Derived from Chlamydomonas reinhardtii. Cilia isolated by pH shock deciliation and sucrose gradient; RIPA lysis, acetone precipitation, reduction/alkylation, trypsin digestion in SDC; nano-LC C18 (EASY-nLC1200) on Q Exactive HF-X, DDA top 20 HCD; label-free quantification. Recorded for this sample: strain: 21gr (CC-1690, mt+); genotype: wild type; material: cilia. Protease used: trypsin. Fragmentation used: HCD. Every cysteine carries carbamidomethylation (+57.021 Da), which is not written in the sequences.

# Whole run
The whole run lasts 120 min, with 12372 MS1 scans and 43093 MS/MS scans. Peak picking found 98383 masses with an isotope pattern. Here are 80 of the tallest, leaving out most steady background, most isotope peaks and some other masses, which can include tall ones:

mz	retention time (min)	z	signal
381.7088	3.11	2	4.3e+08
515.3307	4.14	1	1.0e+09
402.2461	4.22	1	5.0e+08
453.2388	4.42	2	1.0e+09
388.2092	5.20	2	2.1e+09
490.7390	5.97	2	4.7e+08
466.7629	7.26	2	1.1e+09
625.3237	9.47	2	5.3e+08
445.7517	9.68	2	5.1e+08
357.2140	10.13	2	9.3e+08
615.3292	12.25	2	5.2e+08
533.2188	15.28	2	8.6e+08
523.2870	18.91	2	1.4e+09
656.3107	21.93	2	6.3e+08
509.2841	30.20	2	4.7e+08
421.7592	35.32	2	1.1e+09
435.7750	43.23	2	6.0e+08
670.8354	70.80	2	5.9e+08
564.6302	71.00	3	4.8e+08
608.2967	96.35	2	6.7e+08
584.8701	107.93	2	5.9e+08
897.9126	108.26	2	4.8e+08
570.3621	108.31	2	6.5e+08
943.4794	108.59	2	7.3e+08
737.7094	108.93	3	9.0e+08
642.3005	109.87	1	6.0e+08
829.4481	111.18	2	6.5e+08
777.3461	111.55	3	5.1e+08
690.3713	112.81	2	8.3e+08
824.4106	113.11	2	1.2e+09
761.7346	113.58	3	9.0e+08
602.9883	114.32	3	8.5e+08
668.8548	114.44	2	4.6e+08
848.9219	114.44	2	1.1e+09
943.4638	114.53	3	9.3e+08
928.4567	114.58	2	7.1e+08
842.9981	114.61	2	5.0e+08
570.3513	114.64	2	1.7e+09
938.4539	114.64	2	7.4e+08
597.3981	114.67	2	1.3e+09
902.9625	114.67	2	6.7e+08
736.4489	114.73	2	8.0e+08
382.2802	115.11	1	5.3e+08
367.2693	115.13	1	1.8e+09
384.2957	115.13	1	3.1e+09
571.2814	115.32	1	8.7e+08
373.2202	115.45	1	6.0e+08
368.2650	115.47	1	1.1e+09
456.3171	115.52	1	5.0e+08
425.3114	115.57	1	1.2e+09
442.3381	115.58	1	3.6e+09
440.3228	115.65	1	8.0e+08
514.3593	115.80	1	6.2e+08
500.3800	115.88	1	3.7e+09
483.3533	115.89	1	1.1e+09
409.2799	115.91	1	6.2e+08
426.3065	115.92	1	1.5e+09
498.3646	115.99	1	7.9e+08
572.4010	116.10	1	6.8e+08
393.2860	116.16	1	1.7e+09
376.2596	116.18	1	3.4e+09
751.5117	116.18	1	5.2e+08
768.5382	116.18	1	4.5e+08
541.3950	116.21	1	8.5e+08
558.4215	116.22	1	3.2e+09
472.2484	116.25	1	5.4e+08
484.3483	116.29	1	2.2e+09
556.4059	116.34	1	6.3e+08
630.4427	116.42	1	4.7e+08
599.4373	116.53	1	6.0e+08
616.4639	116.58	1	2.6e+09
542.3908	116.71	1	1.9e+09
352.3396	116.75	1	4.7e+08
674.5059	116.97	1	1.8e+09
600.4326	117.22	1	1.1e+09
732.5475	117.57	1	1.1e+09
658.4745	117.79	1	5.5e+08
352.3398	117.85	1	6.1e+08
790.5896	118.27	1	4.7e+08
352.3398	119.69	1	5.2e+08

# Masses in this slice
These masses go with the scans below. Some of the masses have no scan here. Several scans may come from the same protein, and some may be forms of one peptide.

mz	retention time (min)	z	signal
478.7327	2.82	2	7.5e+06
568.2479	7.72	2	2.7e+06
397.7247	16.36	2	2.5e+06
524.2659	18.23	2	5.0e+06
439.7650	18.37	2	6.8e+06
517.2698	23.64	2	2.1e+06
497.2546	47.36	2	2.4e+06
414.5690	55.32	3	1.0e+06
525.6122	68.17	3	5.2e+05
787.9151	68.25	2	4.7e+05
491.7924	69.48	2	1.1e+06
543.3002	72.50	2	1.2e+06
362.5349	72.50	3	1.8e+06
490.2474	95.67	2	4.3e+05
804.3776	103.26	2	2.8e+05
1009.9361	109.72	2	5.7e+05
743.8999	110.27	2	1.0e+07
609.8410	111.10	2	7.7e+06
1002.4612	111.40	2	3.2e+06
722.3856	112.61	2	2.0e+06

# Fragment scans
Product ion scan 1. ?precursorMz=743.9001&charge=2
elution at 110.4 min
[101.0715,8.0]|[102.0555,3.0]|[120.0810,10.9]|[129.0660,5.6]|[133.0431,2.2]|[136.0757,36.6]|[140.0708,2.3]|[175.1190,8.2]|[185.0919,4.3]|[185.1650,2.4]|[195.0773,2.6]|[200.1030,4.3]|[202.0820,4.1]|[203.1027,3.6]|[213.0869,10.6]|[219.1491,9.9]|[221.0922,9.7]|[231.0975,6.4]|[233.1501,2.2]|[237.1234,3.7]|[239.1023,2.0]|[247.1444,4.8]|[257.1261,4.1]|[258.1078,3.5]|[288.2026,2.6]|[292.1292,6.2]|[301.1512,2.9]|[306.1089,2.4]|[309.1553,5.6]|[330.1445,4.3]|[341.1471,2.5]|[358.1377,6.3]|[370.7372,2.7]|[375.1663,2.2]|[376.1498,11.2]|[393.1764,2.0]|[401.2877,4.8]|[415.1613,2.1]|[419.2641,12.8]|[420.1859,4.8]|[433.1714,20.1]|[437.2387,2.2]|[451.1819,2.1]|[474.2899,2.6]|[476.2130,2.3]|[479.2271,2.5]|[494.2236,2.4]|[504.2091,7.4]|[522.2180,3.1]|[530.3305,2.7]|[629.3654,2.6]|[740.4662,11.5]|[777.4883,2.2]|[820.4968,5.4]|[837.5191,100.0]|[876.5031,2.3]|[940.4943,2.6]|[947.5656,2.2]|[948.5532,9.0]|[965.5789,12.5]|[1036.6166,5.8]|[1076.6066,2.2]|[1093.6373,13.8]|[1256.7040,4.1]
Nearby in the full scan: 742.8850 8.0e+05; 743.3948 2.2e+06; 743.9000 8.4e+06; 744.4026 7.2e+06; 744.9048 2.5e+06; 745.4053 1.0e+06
Identified fragments: 175.1190 [y1+] | 288.2026 [y2+] | 401.2877 [y3+] | 530.3305 [y4+] | 740.4662 [y6+] | 370.7372 [y6++] | 837.5191 [y7+] | 419.2641 [y7++] | 965.5789 [y8+] | 1036.6166 [y9+] | 1093.6373 [y10+] | 1256.7040 [y11+] | 231.0975 [b2+] | 451.1819 [b4+] | 522.2180 [b5+] | 820.4968 [y7-NH3+] | 947.5656 [y8-H2O+] | 948.5532 [y8-NH3+] | 474.2899 [y8-H2O++] | 1076.6066 [y10-NH3+] | 213.0869 [b2-H2O+] | 376.1498 [b3-H2O+] | 433.1714 [b4-H2O+] | 504.2091 [b5-H2O+] | 102.0555 [a1+] | 203.1027 [a2+] | 494.2236 [a5+] | 129.0660 [int(GA)] | 200.1030 [int(AQ)] | 221.0922 [int(YG)] | 257.1261 [int(GAQ)] | 292.1292 [int(YGA)] | 393.1764 [int(TYGA)] | 420.1859 [int(YGAQ)] | 437.2387 [int(PPIE)] | 101.0715 [immonium Q] | 136.0757 [immonium Y]
Best match: ETYGAQPPIELLR - near certain, 99%

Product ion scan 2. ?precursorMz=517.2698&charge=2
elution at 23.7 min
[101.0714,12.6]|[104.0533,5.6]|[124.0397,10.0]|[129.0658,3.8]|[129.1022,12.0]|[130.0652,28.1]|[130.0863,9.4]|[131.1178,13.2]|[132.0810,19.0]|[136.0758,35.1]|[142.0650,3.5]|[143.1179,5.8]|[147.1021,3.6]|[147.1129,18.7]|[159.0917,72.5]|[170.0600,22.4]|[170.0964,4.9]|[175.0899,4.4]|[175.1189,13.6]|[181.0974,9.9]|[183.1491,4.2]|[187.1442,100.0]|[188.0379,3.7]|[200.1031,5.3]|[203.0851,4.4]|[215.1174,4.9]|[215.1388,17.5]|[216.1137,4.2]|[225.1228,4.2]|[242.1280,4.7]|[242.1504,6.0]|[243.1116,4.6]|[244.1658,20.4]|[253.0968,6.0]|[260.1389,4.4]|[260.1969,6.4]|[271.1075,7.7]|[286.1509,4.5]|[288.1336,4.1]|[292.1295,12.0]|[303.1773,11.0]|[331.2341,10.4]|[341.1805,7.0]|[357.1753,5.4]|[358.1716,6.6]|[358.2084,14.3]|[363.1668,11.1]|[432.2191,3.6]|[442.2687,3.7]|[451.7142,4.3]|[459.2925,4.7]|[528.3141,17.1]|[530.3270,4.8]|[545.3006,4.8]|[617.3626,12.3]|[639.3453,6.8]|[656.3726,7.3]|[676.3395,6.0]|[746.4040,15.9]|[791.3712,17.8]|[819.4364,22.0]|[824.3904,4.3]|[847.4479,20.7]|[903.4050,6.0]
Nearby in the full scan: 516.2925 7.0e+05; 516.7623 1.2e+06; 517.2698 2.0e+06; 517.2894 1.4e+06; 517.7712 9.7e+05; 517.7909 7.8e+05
Identified fragments: 147.1129 [y1+] | 260.1969 [y2+] | 331.2341 [y3+] | 459.2925 [y4+] | 530.3270 [y5+] | 617.3626 [y6+] | 746.4040 [y7+] | 847.4479 [y8+] | 288.1336 [b2+] | 129.1022 [y1-H2O+] | 130.0863 [y1-NH3+] | 442.2687 [y4-NH3+] | 260.1389 [a2+] | 358.1716 [int(SAQA)] | 101.0714 [immonium Q] | 159.0917 [immonium W]
Best match: WTESAQALK - near certain, 99%
Looks chimeric with: TIYQAVNPK, charge 2, m/z 517.29; its peaks: 215.1388 [b2+] | 244.1658 [y2+] | 358.2084 [y3+] | 528.3141 [y5+] | 656.3726 [y6+] | 819.4364 [y7+]

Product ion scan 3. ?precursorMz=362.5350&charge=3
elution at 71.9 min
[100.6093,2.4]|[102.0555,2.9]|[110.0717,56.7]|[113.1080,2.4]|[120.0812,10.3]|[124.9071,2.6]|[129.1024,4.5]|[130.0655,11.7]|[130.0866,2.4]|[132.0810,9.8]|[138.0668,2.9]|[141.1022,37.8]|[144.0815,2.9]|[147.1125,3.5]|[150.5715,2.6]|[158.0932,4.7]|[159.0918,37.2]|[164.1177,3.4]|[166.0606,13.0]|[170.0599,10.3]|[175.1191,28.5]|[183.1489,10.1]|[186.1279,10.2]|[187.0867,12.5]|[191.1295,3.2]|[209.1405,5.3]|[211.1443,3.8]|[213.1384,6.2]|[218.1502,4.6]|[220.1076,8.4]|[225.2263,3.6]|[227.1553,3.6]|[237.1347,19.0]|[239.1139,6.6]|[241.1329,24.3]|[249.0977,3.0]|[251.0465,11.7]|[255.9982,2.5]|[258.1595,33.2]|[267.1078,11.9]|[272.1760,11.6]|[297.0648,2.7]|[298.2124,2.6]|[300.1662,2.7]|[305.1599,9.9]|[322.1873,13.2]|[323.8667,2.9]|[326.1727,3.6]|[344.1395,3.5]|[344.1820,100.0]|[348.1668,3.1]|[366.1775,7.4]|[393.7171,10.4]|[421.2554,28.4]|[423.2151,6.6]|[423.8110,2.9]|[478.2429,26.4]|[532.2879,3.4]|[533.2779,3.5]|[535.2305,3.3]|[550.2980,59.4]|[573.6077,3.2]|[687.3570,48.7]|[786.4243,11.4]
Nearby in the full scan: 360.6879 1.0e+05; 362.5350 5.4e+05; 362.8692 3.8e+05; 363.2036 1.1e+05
Identified fragments: 175.1191 [y1+] | 322.1873 [y2+] | 421.2554 [y3+] | 550.2980 [y4+] | 687.3570 [y5+] | 344.1820 [y5++] | 786.4243 [y6+] | 393.7171 [y6++] | 158.0932 [y1-NH3+] | 305.1599 [y2-NH3+] | 532.2879 [y4-H2O+] | 478.2429 [y7-NH3++] | 272.1760 [a2+] | 209.1405 [int(VH-CO)] | 237.1347 [int(VH)] | 239.1139 [int(HE-CO)] | 249.0977 [int(HE-H2O)] | 267.1078 [int(HE)] | 348.1668 [int(VHE-H2O)] | 366.1775 [int(VHE)] | 423.2151 [int(WVH)] | 102.0555 [immonium E] | 110.0717 [immonium H] | 120.0812 [immonium F] | 159.0918 [immonium W]
Best match: LWVHEVFR - near certain, 98%

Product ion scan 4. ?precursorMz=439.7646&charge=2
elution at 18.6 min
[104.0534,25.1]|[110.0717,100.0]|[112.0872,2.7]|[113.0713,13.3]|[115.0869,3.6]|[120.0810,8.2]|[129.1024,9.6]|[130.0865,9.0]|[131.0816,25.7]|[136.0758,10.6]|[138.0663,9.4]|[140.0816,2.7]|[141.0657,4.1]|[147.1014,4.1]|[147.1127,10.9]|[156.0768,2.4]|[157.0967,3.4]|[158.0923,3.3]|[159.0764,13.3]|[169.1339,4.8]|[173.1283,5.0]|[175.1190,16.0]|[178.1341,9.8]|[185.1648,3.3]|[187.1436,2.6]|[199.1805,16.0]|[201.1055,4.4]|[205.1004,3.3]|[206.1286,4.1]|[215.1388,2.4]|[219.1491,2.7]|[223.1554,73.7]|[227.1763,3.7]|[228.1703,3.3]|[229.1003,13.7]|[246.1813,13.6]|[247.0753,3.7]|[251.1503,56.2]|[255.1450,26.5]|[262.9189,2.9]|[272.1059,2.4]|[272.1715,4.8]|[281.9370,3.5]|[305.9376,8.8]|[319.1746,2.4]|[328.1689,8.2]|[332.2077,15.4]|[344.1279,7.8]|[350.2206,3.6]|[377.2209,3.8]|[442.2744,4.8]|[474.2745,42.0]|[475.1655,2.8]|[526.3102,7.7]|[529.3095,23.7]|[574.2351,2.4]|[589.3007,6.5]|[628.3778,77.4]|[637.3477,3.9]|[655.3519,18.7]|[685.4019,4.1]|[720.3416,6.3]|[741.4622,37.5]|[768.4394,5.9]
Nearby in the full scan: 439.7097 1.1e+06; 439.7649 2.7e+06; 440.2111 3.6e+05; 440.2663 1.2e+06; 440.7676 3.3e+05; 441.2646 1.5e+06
Identified fragments: 175.1190 [y1+] | 272.1715 [y2+] | 442.2744 [y4+] | 529.3095 [y5+] | 628.3778 [y6+] | 741.4622 [y7+] | 251.1503 [b2+] | 350.2206 [b3+] | 158.0923 [y1-NH3+] | 255.1450 [y2-NH3+] | 332.2077 [b3-H2O+] | 223.1554 [a2+] | 110.0717 [immonium H] | 112.0872 [immonium R-NH3]
Best match: HLVSGLPR - near certain, 99%
Looks chimeric with: GTMDPMVK, charge 2, m/z 439.71; its peaks: 147.1127 [y1+] | 159.0764 [b2+] | 246.1813 [y2+] | 377.2209 [y3+] | 474.2745 [y4+] | 589.3007 [y5+] | 720.3416 [y6+]

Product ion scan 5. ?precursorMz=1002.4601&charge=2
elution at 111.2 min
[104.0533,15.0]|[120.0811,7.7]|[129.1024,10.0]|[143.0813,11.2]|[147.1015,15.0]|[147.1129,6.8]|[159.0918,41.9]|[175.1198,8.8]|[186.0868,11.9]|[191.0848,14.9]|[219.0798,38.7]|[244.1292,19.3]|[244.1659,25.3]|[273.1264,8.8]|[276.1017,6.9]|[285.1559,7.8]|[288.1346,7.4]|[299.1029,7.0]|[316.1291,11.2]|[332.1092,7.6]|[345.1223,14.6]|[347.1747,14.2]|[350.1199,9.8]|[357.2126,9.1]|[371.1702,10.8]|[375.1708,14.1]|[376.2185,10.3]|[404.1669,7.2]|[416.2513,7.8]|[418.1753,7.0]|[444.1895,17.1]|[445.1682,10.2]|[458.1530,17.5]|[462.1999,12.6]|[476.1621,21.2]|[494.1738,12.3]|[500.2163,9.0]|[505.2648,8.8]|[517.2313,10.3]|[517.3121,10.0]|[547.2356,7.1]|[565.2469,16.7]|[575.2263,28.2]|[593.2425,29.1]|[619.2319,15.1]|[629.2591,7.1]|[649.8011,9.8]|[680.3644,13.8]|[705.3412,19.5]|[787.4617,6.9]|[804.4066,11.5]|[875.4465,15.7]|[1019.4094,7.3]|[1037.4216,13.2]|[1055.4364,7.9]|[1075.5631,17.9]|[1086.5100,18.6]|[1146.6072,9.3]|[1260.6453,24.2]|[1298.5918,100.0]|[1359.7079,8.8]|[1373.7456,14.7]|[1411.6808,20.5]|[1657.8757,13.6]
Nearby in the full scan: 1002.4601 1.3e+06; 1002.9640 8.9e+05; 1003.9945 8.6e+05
Identified fragments: 147.1129 [y1+] | 244.1659 [y2+] | 416.2513 [y4+] | 680.3644 [y6+] | 1086.5100 [y10+] | 1298.5918 [y12+] | 649.8011 [y12++] | 1411.6808 [y13+] | 219.0798 [b2+] | 350.1199 [b3+] | 494.1738 [b5+] | 593.2425 [b6+] | 129.1024 [y1-H2O+] | 332.1092 [b3-H2O+] | 476.1621 [b5-H2O+] | 575.2263 [b6-H2O+] | 191.0848 [a2+] | 565.2469 [a6+] | 244.1292 [int(SGV)] | 276.1017 [int(MSG)] | 357.2126 [int(SGVI)] | 375.1708 [int(MSGV)] | 619.2319 [int(PDGYAD)] | 104.0533 [immonium M]
Best match: SMMSGVIPDGYADYTTAPK - near certain, 99%

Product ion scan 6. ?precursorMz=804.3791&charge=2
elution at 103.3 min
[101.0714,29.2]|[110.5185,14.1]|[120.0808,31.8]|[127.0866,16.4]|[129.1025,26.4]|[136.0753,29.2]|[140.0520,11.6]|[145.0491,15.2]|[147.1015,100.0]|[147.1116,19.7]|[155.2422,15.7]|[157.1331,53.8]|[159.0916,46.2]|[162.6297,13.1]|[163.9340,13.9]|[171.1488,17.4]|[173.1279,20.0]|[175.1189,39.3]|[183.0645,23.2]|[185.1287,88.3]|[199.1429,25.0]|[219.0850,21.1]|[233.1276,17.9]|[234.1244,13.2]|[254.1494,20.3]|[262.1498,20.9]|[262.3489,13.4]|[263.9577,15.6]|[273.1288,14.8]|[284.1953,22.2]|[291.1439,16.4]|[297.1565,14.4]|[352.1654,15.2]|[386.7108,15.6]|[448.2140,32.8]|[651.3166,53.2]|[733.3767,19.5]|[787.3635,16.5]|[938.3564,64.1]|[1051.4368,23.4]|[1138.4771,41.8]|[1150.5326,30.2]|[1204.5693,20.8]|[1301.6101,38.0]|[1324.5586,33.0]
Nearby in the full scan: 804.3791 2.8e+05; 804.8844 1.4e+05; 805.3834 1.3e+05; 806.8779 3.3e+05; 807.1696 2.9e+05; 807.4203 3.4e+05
Identified fragments: 175.1189 [y1+] | 262.1498 [y2+] | 448.2140 [y4+] | 938.3564 [y9+] | 1051.4368 [y10+] | 1138.4771 [y11+] | 1324.5586 [y12+] | 185.1287 [b2+] | 284.1953 [b3+] | 157.1331 [a2+] | 159.0916 [immonium W]
Best match: ALVWSLGCTGDGESR - near certain, 99%

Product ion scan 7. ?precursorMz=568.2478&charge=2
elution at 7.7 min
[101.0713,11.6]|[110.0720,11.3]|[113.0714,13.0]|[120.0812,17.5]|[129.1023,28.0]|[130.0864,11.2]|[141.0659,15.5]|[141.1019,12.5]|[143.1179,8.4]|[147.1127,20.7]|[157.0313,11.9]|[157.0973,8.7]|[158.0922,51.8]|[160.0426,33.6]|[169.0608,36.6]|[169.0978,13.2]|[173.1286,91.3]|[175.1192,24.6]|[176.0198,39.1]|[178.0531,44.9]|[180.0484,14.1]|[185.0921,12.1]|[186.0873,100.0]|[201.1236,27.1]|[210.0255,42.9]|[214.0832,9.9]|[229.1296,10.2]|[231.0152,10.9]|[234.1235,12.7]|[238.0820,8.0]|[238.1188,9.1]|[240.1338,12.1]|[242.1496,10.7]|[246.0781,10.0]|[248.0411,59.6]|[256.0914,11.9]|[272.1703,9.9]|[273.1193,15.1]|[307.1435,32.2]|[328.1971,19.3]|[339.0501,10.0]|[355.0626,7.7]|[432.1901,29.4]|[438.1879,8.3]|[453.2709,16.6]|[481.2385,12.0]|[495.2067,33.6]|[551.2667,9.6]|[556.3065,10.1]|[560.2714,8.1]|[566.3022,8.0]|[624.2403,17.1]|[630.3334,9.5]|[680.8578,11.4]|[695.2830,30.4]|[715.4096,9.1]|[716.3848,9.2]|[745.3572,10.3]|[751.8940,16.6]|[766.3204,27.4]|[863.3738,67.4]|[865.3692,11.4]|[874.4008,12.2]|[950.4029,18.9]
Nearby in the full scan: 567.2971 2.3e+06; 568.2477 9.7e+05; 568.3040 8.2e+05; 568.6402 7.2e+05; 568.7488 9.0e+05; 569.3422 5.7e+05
Identified fragments: 147.1127 [y1+] | 307.1435 [y2+] | 438.1879 [y3+] | 495.2067 [y4+] | 695.2830 [y6+] | 766.3204 [y7+] | 863.3738 [y8+] | 432.1901 [y8++] | 950.4029 [y9+] | 186.0873 [b2+] | 273.1193 [b3+] | 129.1023 [y1-H2O+] | 130.0864 [y1-NH3+] | 169.0608 [b2-NH3+] | 256.0914 [b3-NH3+] | 158.0922 [a2+] | 240.1338 [int(PAA)]
Best match: NASPAAEGMCK - near certain, 99%

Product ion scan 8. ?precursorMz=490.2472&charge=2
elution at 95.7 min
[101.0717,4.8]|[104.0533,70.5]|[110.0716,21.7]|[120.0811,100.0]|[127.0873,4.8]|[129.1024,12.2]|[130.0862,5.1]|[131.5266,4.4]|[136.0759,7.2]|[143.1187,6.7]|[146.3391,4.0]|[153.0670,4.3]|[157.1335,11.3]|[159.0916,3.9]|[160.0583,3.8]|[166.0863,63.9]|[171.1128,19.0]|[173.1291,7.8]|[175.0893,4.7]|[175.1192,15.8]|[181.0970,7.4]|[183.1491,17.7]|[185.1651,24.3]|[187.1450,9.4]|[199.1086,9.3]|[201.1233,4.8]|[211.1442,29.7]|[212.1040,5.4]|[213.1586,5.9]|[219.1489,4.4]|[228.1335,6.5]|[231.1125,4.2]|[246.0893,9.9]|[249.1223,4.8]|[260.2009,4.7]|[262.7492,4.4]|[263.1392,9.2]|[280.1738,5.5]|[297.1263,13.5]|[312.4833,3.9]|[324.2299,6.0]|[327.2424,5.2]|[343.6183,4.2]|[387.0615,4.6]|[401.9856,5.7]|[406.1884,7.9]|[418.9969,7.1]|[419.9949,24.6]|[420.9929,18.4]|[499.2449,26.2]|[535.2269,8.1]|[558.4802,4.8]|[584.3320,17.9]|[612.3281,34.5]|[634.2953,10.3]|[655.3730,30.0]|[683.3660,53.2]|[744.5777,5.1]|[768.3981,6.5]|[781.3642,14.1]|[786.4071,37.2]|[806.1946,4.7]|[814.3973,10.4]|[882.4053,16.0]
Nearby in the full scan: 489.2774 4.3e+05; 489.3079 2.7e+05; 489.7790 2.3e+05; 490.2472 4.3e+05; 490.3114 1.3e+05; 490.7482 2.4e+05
Identified fragments: 166.0863 [y1+] | 297.1263 [y2+] | 499.2449 [b4+] | 612.3281 [b5+] | 683.3660 [b6+] | 584.3320 [a5+] | 655.3730 [a6+] | 228.1335 [int(NL)] | 246.0893 [int(MN)] | 104.0533 [immonium M] | 120.0811 [immonium F]
Best match: RPMNLAMF - very likely, 95%

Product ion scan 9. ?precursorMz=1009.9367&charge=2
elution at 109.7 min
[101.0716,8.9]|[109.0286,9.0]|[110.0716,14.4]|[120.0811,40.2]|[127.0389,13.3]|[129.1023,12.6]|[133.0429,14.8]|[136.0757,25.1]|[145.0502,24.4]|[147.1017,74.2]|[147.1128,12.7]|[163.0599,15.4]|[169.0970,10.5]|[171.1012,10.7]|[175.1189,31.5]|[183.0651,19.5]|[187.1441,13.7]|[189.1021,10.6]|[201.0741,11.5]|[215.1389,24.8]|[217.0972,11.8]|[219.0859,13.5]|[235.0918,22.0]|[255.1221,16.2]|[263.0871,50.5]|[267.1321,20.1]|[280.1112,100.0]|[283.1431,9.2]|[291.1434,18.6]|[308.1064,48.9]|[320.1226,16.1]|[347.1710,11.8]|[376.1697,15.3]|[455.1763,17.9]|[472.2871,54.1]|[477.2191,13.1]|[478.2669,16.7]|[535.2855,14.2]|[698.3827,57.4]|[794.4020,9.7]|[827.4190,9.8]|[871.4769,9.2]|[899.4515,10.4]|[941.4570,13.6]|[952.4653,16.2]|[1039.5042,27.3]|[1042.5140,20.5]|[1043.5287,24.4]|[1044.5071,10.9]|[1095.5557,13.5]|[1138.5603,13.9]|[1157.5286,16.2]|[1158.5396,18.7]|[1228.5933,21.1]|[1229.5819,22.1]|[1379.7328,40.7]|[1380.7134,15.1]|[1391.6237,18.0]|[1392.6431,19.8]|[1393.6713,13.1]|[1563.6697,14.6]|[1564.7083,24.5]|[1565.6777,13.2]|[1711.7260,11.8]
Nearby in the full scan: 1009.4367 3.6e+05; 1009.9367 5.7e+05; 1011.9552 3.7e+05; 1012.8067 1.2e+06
Identified fragments: 175.1189 [y1+] | 472.2871 [y4+] | 698.3827 [y6+] | 827.4190 [y7+] | 941.4570 [y8+] | 1042.5140 [y9+] | 1157.5286 [y10+] | 1228.5933 [y11+] | 1391.6237 [y12+] | 1563.6697 [y14+] | 308.1064 [b2+] | 455.1763 [b3+] | 133.0429 [a1+] | 280.1112 [a2+] | 320.1226 [int(FGD)] | 120.0811 [immonium F] | 136.0757 [immonium Y] | 1158.5396 [y10+ iso1]
Best match: CFFGDYADTNEPEPSLR at M+1 - near certain, 99%

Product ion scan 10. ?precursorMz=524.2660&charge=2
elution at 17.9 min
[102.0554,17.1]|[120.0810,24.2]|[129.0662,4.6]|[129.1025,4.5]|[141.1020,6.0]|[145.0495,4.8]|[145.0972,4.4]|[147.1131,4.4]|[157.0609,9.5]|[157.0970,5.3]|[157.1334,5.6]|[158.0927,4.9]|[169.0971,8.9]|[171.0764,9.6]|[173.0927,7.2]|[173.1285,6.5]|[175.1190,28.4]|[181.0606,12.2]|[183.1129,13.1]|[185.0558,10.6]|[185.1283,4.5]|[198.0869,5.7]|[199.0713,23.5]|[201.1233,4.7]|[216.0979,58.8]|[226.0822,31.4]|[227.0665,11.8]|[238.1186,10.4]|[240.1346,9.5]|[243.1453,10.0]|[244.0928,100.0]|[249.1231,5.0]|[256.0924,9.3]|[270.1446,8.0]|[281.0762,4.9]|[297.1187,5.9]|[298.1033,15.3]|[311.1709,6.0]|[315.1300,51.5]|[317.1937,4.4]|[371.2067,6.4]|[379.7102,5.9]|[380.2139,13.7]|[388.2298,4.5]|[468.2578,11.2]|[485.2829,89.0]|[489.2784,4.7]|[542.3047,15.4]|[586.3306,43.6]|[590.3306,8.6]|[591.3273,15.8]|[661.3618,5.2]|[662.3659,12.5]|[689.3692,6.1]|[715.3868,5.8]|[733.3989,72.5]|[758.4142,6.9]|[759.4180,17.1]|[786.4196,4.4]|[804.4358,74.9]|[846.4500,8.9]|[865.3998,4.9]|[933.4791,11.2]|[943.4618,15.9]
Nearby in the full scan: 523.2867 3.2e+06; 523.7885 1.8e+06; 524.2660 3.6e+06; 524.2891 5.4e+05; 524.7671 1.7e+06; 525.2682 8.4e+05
Identified fragments: 175.1190 [y1+] | 317.1937 [y3+] | 388.2298 [y4+] | 485.2829 [y5+] | 243.1453 [y5++] | 586.3306 [y6+] | 733.3989 [y7+] | 804.4358 [y8+] | 933.4791 [y9+] | 244.0928 [b2+] | 315.1300 [b3+] | 158.0927 [y1-NH3+] | 371.2067 [y4-NH3+] | 468.2578 [y5-NH3+] | 715.3868 [y7-H2O+] | 786.4196 [y8-H2O+] | 226.0822 [b2-H2O+] | 227.0665 [b2-NH3+] | 297.1187 [b3-H2O+] | 298.1033 [b3-NH3+] | 216.0979 [a2+] | 141.1020 [int(PA-CO)] | 169.0971 [int(PA)] | 240.1346 [int(PAA)] | 249.1231 [int(FT)] | 270.1446 [int(TPA)] | 311.1709 [int(PAAA)] | 102.0554 [immonium E] | 120.0810 [immonium F]
Best match: NEAFTPAAAR - near certain, 99%

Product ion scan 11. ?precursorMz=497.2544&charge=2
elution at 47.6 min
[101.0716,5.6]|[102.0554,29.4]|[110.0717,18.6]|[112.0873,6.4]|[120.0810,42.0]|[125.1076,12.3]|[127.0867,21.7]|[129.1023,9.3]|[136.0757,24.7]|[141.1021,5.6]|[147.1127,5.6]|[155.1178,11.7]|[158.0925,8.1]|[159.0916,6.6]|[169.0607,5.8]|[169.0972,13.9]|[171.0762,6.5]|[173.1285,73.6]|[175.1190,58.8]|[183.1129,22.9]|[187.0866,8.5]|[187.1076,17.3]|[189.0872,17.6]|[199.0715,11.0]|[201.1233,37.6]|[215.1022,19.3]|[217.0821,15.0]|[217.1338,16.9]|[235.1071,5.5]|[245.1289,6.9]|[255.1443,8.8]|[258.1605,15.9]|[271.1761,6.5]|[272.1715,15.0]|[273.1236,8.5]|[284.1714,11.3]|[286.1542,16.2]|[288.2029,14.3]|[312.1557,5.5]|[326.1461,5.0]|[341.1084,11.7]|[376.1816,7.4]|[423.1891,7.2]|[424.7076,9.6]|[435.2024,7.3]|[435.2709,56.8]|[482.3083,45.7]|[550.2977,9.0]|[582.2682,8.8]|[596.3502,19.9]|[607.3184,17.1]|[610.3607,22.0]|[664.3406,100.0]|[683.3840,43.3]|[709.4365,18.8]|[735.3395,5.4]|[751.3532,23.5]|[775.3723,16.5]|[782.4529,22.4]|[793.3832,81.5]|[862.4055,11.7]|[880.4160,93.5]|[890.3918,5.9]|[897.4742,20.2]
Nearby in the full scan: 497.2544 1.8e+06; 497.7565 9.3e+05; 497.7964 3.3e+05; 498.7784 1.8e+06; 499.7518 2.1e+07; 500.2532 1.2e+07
Identified fragments: 175.1190 [y1+] | 288.2029 [y2+] | 435.2709 [y3+] | 550.2977 [y4+] | 607.3184 [y5+] | 664.3406 [y6+] | 793.3832 [y7+] | 880.4160 [y8+] | 201.1233 [b2+] | 158.0925 [y1-NH3+] | 271.1761 [y2-NH3+] | 775.3723 [y7-H2O+] | 862.4055 [y8-H2O+] | 183.1129 [b2-H2O+] | 312.1557 [b3-H2O+] | 173.1285 [a2+] | 189.0872 [int(SE-CO)] | 199.0715 [int(SE-H2O)] | 217.0821 [int(SE)] | 102.0554 [immonium E] | 112.0873 [immonium R-NH3] | 120.0810 [immonium F]
Best match: LSEGGDFLR - near certain, 99%

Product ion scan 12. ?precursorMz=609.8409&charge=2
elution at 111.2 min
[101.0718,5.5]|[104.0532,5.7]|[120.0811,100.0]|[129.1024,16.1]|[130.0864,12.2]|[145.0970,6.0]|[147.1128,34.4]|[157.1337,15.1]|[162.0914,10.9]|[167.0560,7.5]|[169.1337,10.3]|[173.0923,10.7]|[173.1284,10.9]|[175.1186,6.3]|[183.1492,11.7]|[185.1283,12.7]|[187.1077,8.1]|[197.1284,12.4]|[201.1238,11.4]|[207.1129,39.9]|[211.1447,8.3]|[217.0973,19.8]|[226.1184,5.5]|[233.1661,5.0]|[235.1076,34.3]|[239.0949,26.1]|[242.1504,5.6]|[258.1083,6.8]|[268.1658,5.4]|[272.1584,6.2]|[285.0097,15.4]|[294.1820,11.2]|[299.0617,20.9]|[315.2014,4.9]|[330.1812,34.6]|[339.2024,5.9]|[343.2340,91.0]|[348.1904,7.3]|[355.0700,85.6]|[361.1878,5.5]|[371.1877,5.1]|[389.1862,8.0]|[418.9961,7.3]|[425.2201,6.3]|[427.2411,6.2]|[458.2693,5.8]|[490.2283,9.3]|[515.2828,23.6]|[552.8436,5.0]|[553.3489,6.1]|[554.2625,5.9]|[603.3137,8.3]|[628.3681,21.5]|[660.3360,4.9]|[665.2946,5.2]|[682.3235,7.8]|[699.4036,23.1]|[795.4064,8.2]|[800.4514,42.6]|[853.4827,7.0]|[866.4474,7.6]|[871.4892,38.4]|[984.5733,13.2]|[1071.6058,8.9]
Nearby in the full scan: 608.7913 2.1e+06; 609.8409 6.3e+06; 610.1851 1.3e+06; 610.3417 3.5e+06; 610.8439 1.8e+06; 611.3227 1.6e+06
Identified fragments: 147.1128 [y1+] | 343.2340 [y3+] | 515.2828 [y5+] | 628.3681 [y6+] | 699.4036 [y7+] | 800.4514 [y8+] | 871.4892 [y9+] | 984.5733 [y10+] | 1071.6058 [y11+] | 235.1076 [b2+] | 348.1904 [b3+] | 129.1024 [y1-H2O+] | 130.0864 [y1-NH3+] | 853.4827 [y9-H2O+] | 427.2411 [y9-H2O++] | 217.0973 [b2-H2O+] | 330.1812 [b3-H2O+] | 207.1129 [a2+] | 145.0970 [int(AT-CO)] | 157.1337 [int(LA-CO)] | 169.1337 [int(PV-CO)] | 173.0923 [int(AT)] | 173.1284 [int(SL-CO)] | 185.1283 [int(LA)] | 197.1284 [int(PV)] | 201.1238 [int(SL)] | 242.1504 [int(ALG)] | 272.1584 [int(SLA)] | 120.0811 [immonium F]
Best match: FSLATALGDPVK - near certain, 99%

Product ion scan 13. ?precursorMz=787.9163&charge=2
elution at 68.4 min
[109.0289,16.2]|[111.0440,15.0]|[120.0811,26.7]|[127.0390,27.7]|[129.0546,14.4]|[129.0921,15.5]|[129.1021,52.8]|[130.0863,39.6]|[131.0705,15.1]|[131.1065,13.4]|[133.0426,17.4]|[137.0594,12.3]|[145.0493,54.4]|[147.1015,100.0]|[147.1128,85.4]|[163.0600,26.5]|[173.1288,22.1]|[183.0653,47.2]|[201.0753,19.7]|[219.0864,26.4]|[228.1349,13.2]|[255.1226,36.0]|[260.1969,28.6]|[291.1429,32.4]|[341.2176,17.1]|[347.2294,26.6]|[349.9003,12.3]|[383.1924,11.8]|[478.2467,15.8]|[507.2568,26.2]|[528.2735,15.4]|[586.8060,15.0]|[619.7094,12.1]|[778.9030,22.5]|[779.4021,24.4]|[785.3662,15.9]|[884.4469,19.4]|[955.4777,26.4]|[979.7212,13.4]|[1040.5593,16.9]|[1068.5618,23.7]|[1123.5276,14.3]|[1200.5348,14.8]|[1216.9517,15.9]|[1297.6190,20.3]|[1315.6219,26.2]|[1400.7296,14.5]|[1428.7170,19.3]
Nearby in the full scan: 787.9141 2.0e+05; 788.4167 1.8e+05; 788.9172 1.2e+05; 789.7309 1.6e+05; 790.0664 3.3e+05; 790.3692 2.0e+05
Identified fragments: 147.1128 [y1+] | 260.1969 [y2+] | 347.2294 [y3+] | 507.2568 [y4+] | 528.2735 [b4+] | 785.3662 [b6+] | 884.4469 [b7+] | 955.4777 [b8+] | 478.2467 [b8++] | 1068.5618 [b9+] | 1315.6219 [b11+] | 1428.7170 [b12+] | 129.1021 [y1-H2O+] | 130.0863 [y1-NH3+] | 1297.6190 [b11-H2O+] | 778.9030 [prec-H2O++] | 779.4021 [prec-NH3++] | 133.0426 [immonium C(cam)]
Best match: ERLEQEVALCSIK - near certain, 99%

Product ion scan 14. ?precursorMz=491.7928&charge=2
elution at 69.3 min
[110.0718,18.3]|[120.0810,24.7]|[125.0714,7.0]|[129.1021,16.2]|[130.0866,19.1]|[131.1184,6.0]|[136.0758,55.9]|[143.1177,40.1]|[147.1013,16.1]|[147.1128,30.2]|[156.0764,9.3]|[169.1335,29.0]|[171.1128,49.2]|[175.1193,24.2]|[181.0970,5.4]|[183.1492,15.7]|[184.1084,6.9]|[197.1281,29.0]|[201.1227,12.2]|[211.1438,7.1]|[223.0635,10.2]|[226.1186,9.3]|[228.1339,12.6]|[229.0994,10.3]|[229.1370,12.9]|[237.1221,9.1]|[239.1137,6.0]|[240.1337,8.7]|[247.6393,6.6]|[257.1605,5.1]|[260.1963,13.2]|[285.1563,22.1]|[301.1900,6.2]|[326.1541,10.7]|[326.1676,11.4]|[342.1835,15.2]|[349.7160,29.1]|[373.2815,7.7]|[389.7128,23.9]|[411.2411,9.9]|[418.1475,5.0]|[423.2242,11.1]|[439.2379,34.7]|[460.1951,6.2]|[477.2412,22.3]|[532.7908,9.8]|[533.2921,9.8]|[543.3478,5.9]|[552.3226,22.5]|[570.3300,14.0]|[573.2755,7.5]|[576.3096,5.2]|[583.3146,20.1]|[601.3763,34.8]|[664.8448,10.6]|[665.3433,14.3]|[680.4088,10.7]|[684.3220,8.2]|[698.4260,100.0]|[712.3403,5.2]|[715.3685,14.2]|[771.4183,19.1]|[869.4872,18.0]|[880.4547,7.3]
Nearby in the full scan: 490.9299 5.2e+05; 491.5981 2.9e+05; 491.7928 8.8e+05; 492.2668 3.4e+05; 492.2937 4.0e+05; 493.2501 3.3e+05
Identified fragments: 147.1128 [y1+] | 260.1963 [y2+] | 373.2815 [y3+] | 601.3763 [y5+] | 301.1900 [y5++] | 698.4260 [y6+] | 349.7160 [y6++] | 869.4872 [y8+] | 171.1128 [b2+] | 285.1563 [b3+] | 129.1021 [y1-H2O+] | 130.0866 [y1-NH3+] | 143.1177 [a2+] | 257.1605 [a3+] | 326.1541 [int(PPM)] | 342.1835 [int(PMI)] | 439.2379 [int(PPMI)] | 552.3226 [int(PPMII)]
Best match: LGNPPMIIK - near certain, 99%

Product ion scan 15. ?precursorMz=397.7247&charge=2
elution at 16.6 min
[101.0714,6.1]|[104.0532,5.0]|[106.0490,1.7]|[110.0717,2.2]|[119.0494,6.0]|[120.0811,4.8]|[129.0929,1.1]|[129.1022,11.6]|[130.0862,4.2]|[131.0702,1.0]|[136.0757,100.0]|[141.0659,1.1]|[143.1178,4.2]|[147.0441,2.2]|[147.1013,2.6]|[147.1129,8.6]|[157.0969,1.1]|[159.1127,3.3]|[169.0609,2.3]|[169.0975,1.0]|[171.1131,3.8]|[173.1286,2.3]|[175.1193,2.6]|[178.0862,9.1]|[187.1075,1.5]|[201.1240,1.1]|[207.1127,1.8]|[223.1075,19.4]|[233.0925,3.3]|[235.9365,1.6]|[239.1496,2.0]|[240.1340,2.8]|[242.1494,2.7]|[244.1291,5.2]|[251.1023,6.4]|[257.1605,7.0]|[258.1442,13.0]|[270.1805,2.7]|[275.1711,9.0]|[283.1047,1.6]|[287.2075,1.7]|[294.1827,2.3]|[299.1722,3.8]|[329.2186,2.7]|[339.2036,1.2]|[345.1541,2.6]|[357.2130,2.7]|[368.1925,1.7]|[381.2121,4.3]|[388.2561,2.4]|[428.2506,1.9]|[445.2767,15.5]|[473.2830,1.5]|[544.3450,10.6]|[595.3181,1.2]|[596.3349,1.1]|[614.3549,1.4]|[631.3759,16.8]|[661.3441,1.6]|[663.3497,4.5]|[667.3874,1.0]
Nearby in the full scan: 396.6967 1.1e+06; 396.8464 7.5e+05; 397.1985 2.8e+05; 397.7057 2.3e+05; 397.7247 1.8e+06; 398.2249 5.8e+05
Identified fragments: 147.1129 [y1+] | 275.1711 [y2+] | 388.2561 [y3+] | 445.2767 [y4+] | 544.3450 [y5+] | 631.3759 [y6+] | 251.1023 [b2+] | 129.1022 [y1-H2O+] | 130.0862 [y1-NH3+] | 257.1605 [y2-H2O+] | 258.1442 [y2-NH3+] | 428.2506 [y4-NH3+] | 614.3549 [y6-NH3+] | 233.0925 [b2-H2O+] | 223.1075 [a2+] | 143.1178 [int(GL-CO)] | 157.0969 [int(VG)] | 159.1127 [int(SV-CO)] | 169.0975 [int(SV-H2O)] | 171.1131 [int(GL)] | 187.1075 [int(SV)] | 242.1494 [int(LQ)] | 244.1291 [int(SVG)] | 270.1805 [int(VGL)] | 299.1722 [int(GLQ)] | 357.2130 [int(SVGL)] | 101.0714 [immonium Q] | 136.0757 [immonium Y]
Best match: YSVGLQK - near certain, 99%

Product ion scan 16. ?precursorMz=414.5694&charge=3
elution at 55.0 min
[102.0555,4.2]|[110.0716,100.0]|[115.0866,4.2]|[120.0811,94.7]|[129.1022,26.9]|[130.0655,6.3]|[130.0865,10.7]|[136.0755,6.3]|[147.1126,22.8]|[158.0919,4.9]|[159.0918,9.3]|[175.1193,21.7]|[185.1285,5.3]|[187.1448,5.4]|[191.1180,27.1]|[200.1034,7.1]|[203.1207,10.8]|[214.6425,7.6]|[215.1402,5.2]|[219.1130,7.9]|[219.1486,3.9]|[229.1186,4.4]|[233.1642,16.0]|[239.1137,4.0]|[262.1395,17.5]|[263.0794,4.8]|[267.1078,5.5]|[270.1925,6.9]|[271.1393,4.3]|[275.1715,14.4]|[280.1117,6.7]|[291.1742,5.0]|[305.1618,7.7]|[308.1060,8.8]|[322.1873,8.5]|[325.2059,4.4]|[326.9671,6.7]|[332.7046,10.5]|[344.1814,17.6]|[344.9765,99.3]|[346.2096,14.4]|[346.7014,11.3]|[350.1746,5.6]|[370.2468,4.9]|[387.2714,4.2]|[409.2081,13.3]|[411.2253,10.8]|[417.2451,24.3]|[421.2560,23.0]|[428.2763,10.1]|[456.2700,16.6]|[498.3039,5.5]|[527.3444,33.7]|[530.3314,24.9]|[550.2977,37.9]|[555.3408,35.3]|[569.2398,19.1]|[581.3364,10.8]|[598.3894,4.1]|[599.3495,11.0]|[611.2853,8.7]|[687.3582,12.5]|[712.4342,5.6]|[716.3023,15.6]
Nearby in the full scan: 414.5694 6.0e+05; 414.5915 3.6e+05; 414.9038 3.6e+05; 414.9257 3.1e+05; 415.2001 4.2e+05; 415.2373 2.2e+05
Relative to scan 3, this peptide measures about 156.10 Da heavier. Shared peaks include scan 3's y1+, y2+, y3+, y4+, y5+ and y5++.
Identified fragments: 175.1193 [y1+] | 322.1873 [y2+] | 421.2560 [y3+] | 550.2977 [y4+] | 687.3582 [y5+] | 344.1814 [y5++] | 270.1925 [b2+] | 456.2700 [b3+] | 555.3408 [b4+] | 346.7014 [b5++] | 411.2253 [b6++] | 158.0919 [y1-NH3+] | 305.1618 [y2-NH3+] | 428.2763 [a3+] | 527.3444 [a4+] | 229.1186 [int(EV)] | 239.1137 [int(HE-CO)] | 267.1078 [int(HE)] | 102.0555 [immonium E] | 110.0716 [immonium H] | 120.0811 [immonium F] | 159.0918 [immonium W]
Best match: RLWVHEVFR - near certain, 99%

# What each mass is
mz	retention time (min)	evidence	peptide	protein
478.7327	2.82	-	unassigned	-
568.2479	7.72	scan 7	NASPAAEGMCK	AAA+ ATPase domain-containing protein (A0A2K3CUR8)
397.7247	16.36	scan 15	YSVGLQK	AAA+ ATPase domain-containing protein (A0A2K3CUR8)
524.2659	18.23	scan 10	NEAFTPAAAR	AAA+ ATPase domain-containing protein (A0A2K3CUR8)
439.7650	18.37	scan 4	HLVSGLPR	AAA+ ATPase domain-containing protein (A0A2K3CUR8)
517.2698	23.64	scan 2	WTESAQALK	AAA+ ATPase domain-containing protein (A0A2K3CUR8)
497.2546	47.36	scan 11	LSEGGDFLR	AAA+ ATPase domain-containing protein (A0A2K3CUR8)
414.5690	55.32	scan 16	RLWVHEVFR	AAA+ ATPase domain-containing protein (A0A2K3CUR8)
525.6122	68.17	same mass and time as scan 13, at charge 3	ERLEQEVALCSIK	AAA+ ATPase domain-containing protein (A0A2K3CUR8)
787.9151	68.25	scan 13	ERLEQEVALCSIK	AAA+ ATPase domain-containing protein (A0A2K3CUR8)
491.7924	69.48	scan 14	LGNPPMIIK	AAA+ ATPase domain-containing protein (A0A2K3CUR8)
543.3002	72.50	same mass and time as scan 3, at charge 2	LWVHEVFR	AAA+ ATPase domain-containing protein (A0A2K3CUR8)
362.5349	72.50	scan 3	LWVHEVFR	AAA+ ATPase domain-containing protein (A0A2K3CUR8)
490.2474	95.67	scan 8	RPMNLAMF	AAA+ ATPase domain-containing protein (A0A2K3CUR8)
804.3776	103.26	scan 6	ALVWSLGCTGDGESR	AAA+ ATPase domain-containing protein (A0A2K3CUR8)
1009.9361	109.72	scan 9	CFFGDYADTNEPEPSLR at M+1	AAA+ ATPase domain-containing protein (A0A2K3CUR8)
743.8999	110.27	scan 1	ETYGAQPPIELLR	AAA+ ATPase domain-containing protein (A0A2K3CUR8)
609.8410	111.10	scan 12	FSLATALGDPVK	AAA+ ATPase domain-containing protein (A0A2K3CUR8)
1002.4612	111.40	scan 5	SMMSGVIPDGYADYTTAPK	AAA+ ATPase domain-containing protein (A0A2K3CUR8)
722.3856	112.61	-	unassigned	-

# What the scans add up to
- Scans 1, 2, 3, 4, 5, 6, 7, 8, 9, 10, 11, 12, 13, 14, 15 and 16: 16 peptides of AAA+ ATPase domain-containing protein (CHLRE_16g685450v5, A0A2K3CUR8). These scans cover residues 2007-2021, 2030-2048, 2145-2152, 2208-2220, 2377-2385, 2443-2459, 2487-2494, 2761-2767, 2871-2879, 2947-2967, 3032-3044, 3062-3070, 3120-3131 and 3187-3195 of its 4209 residues.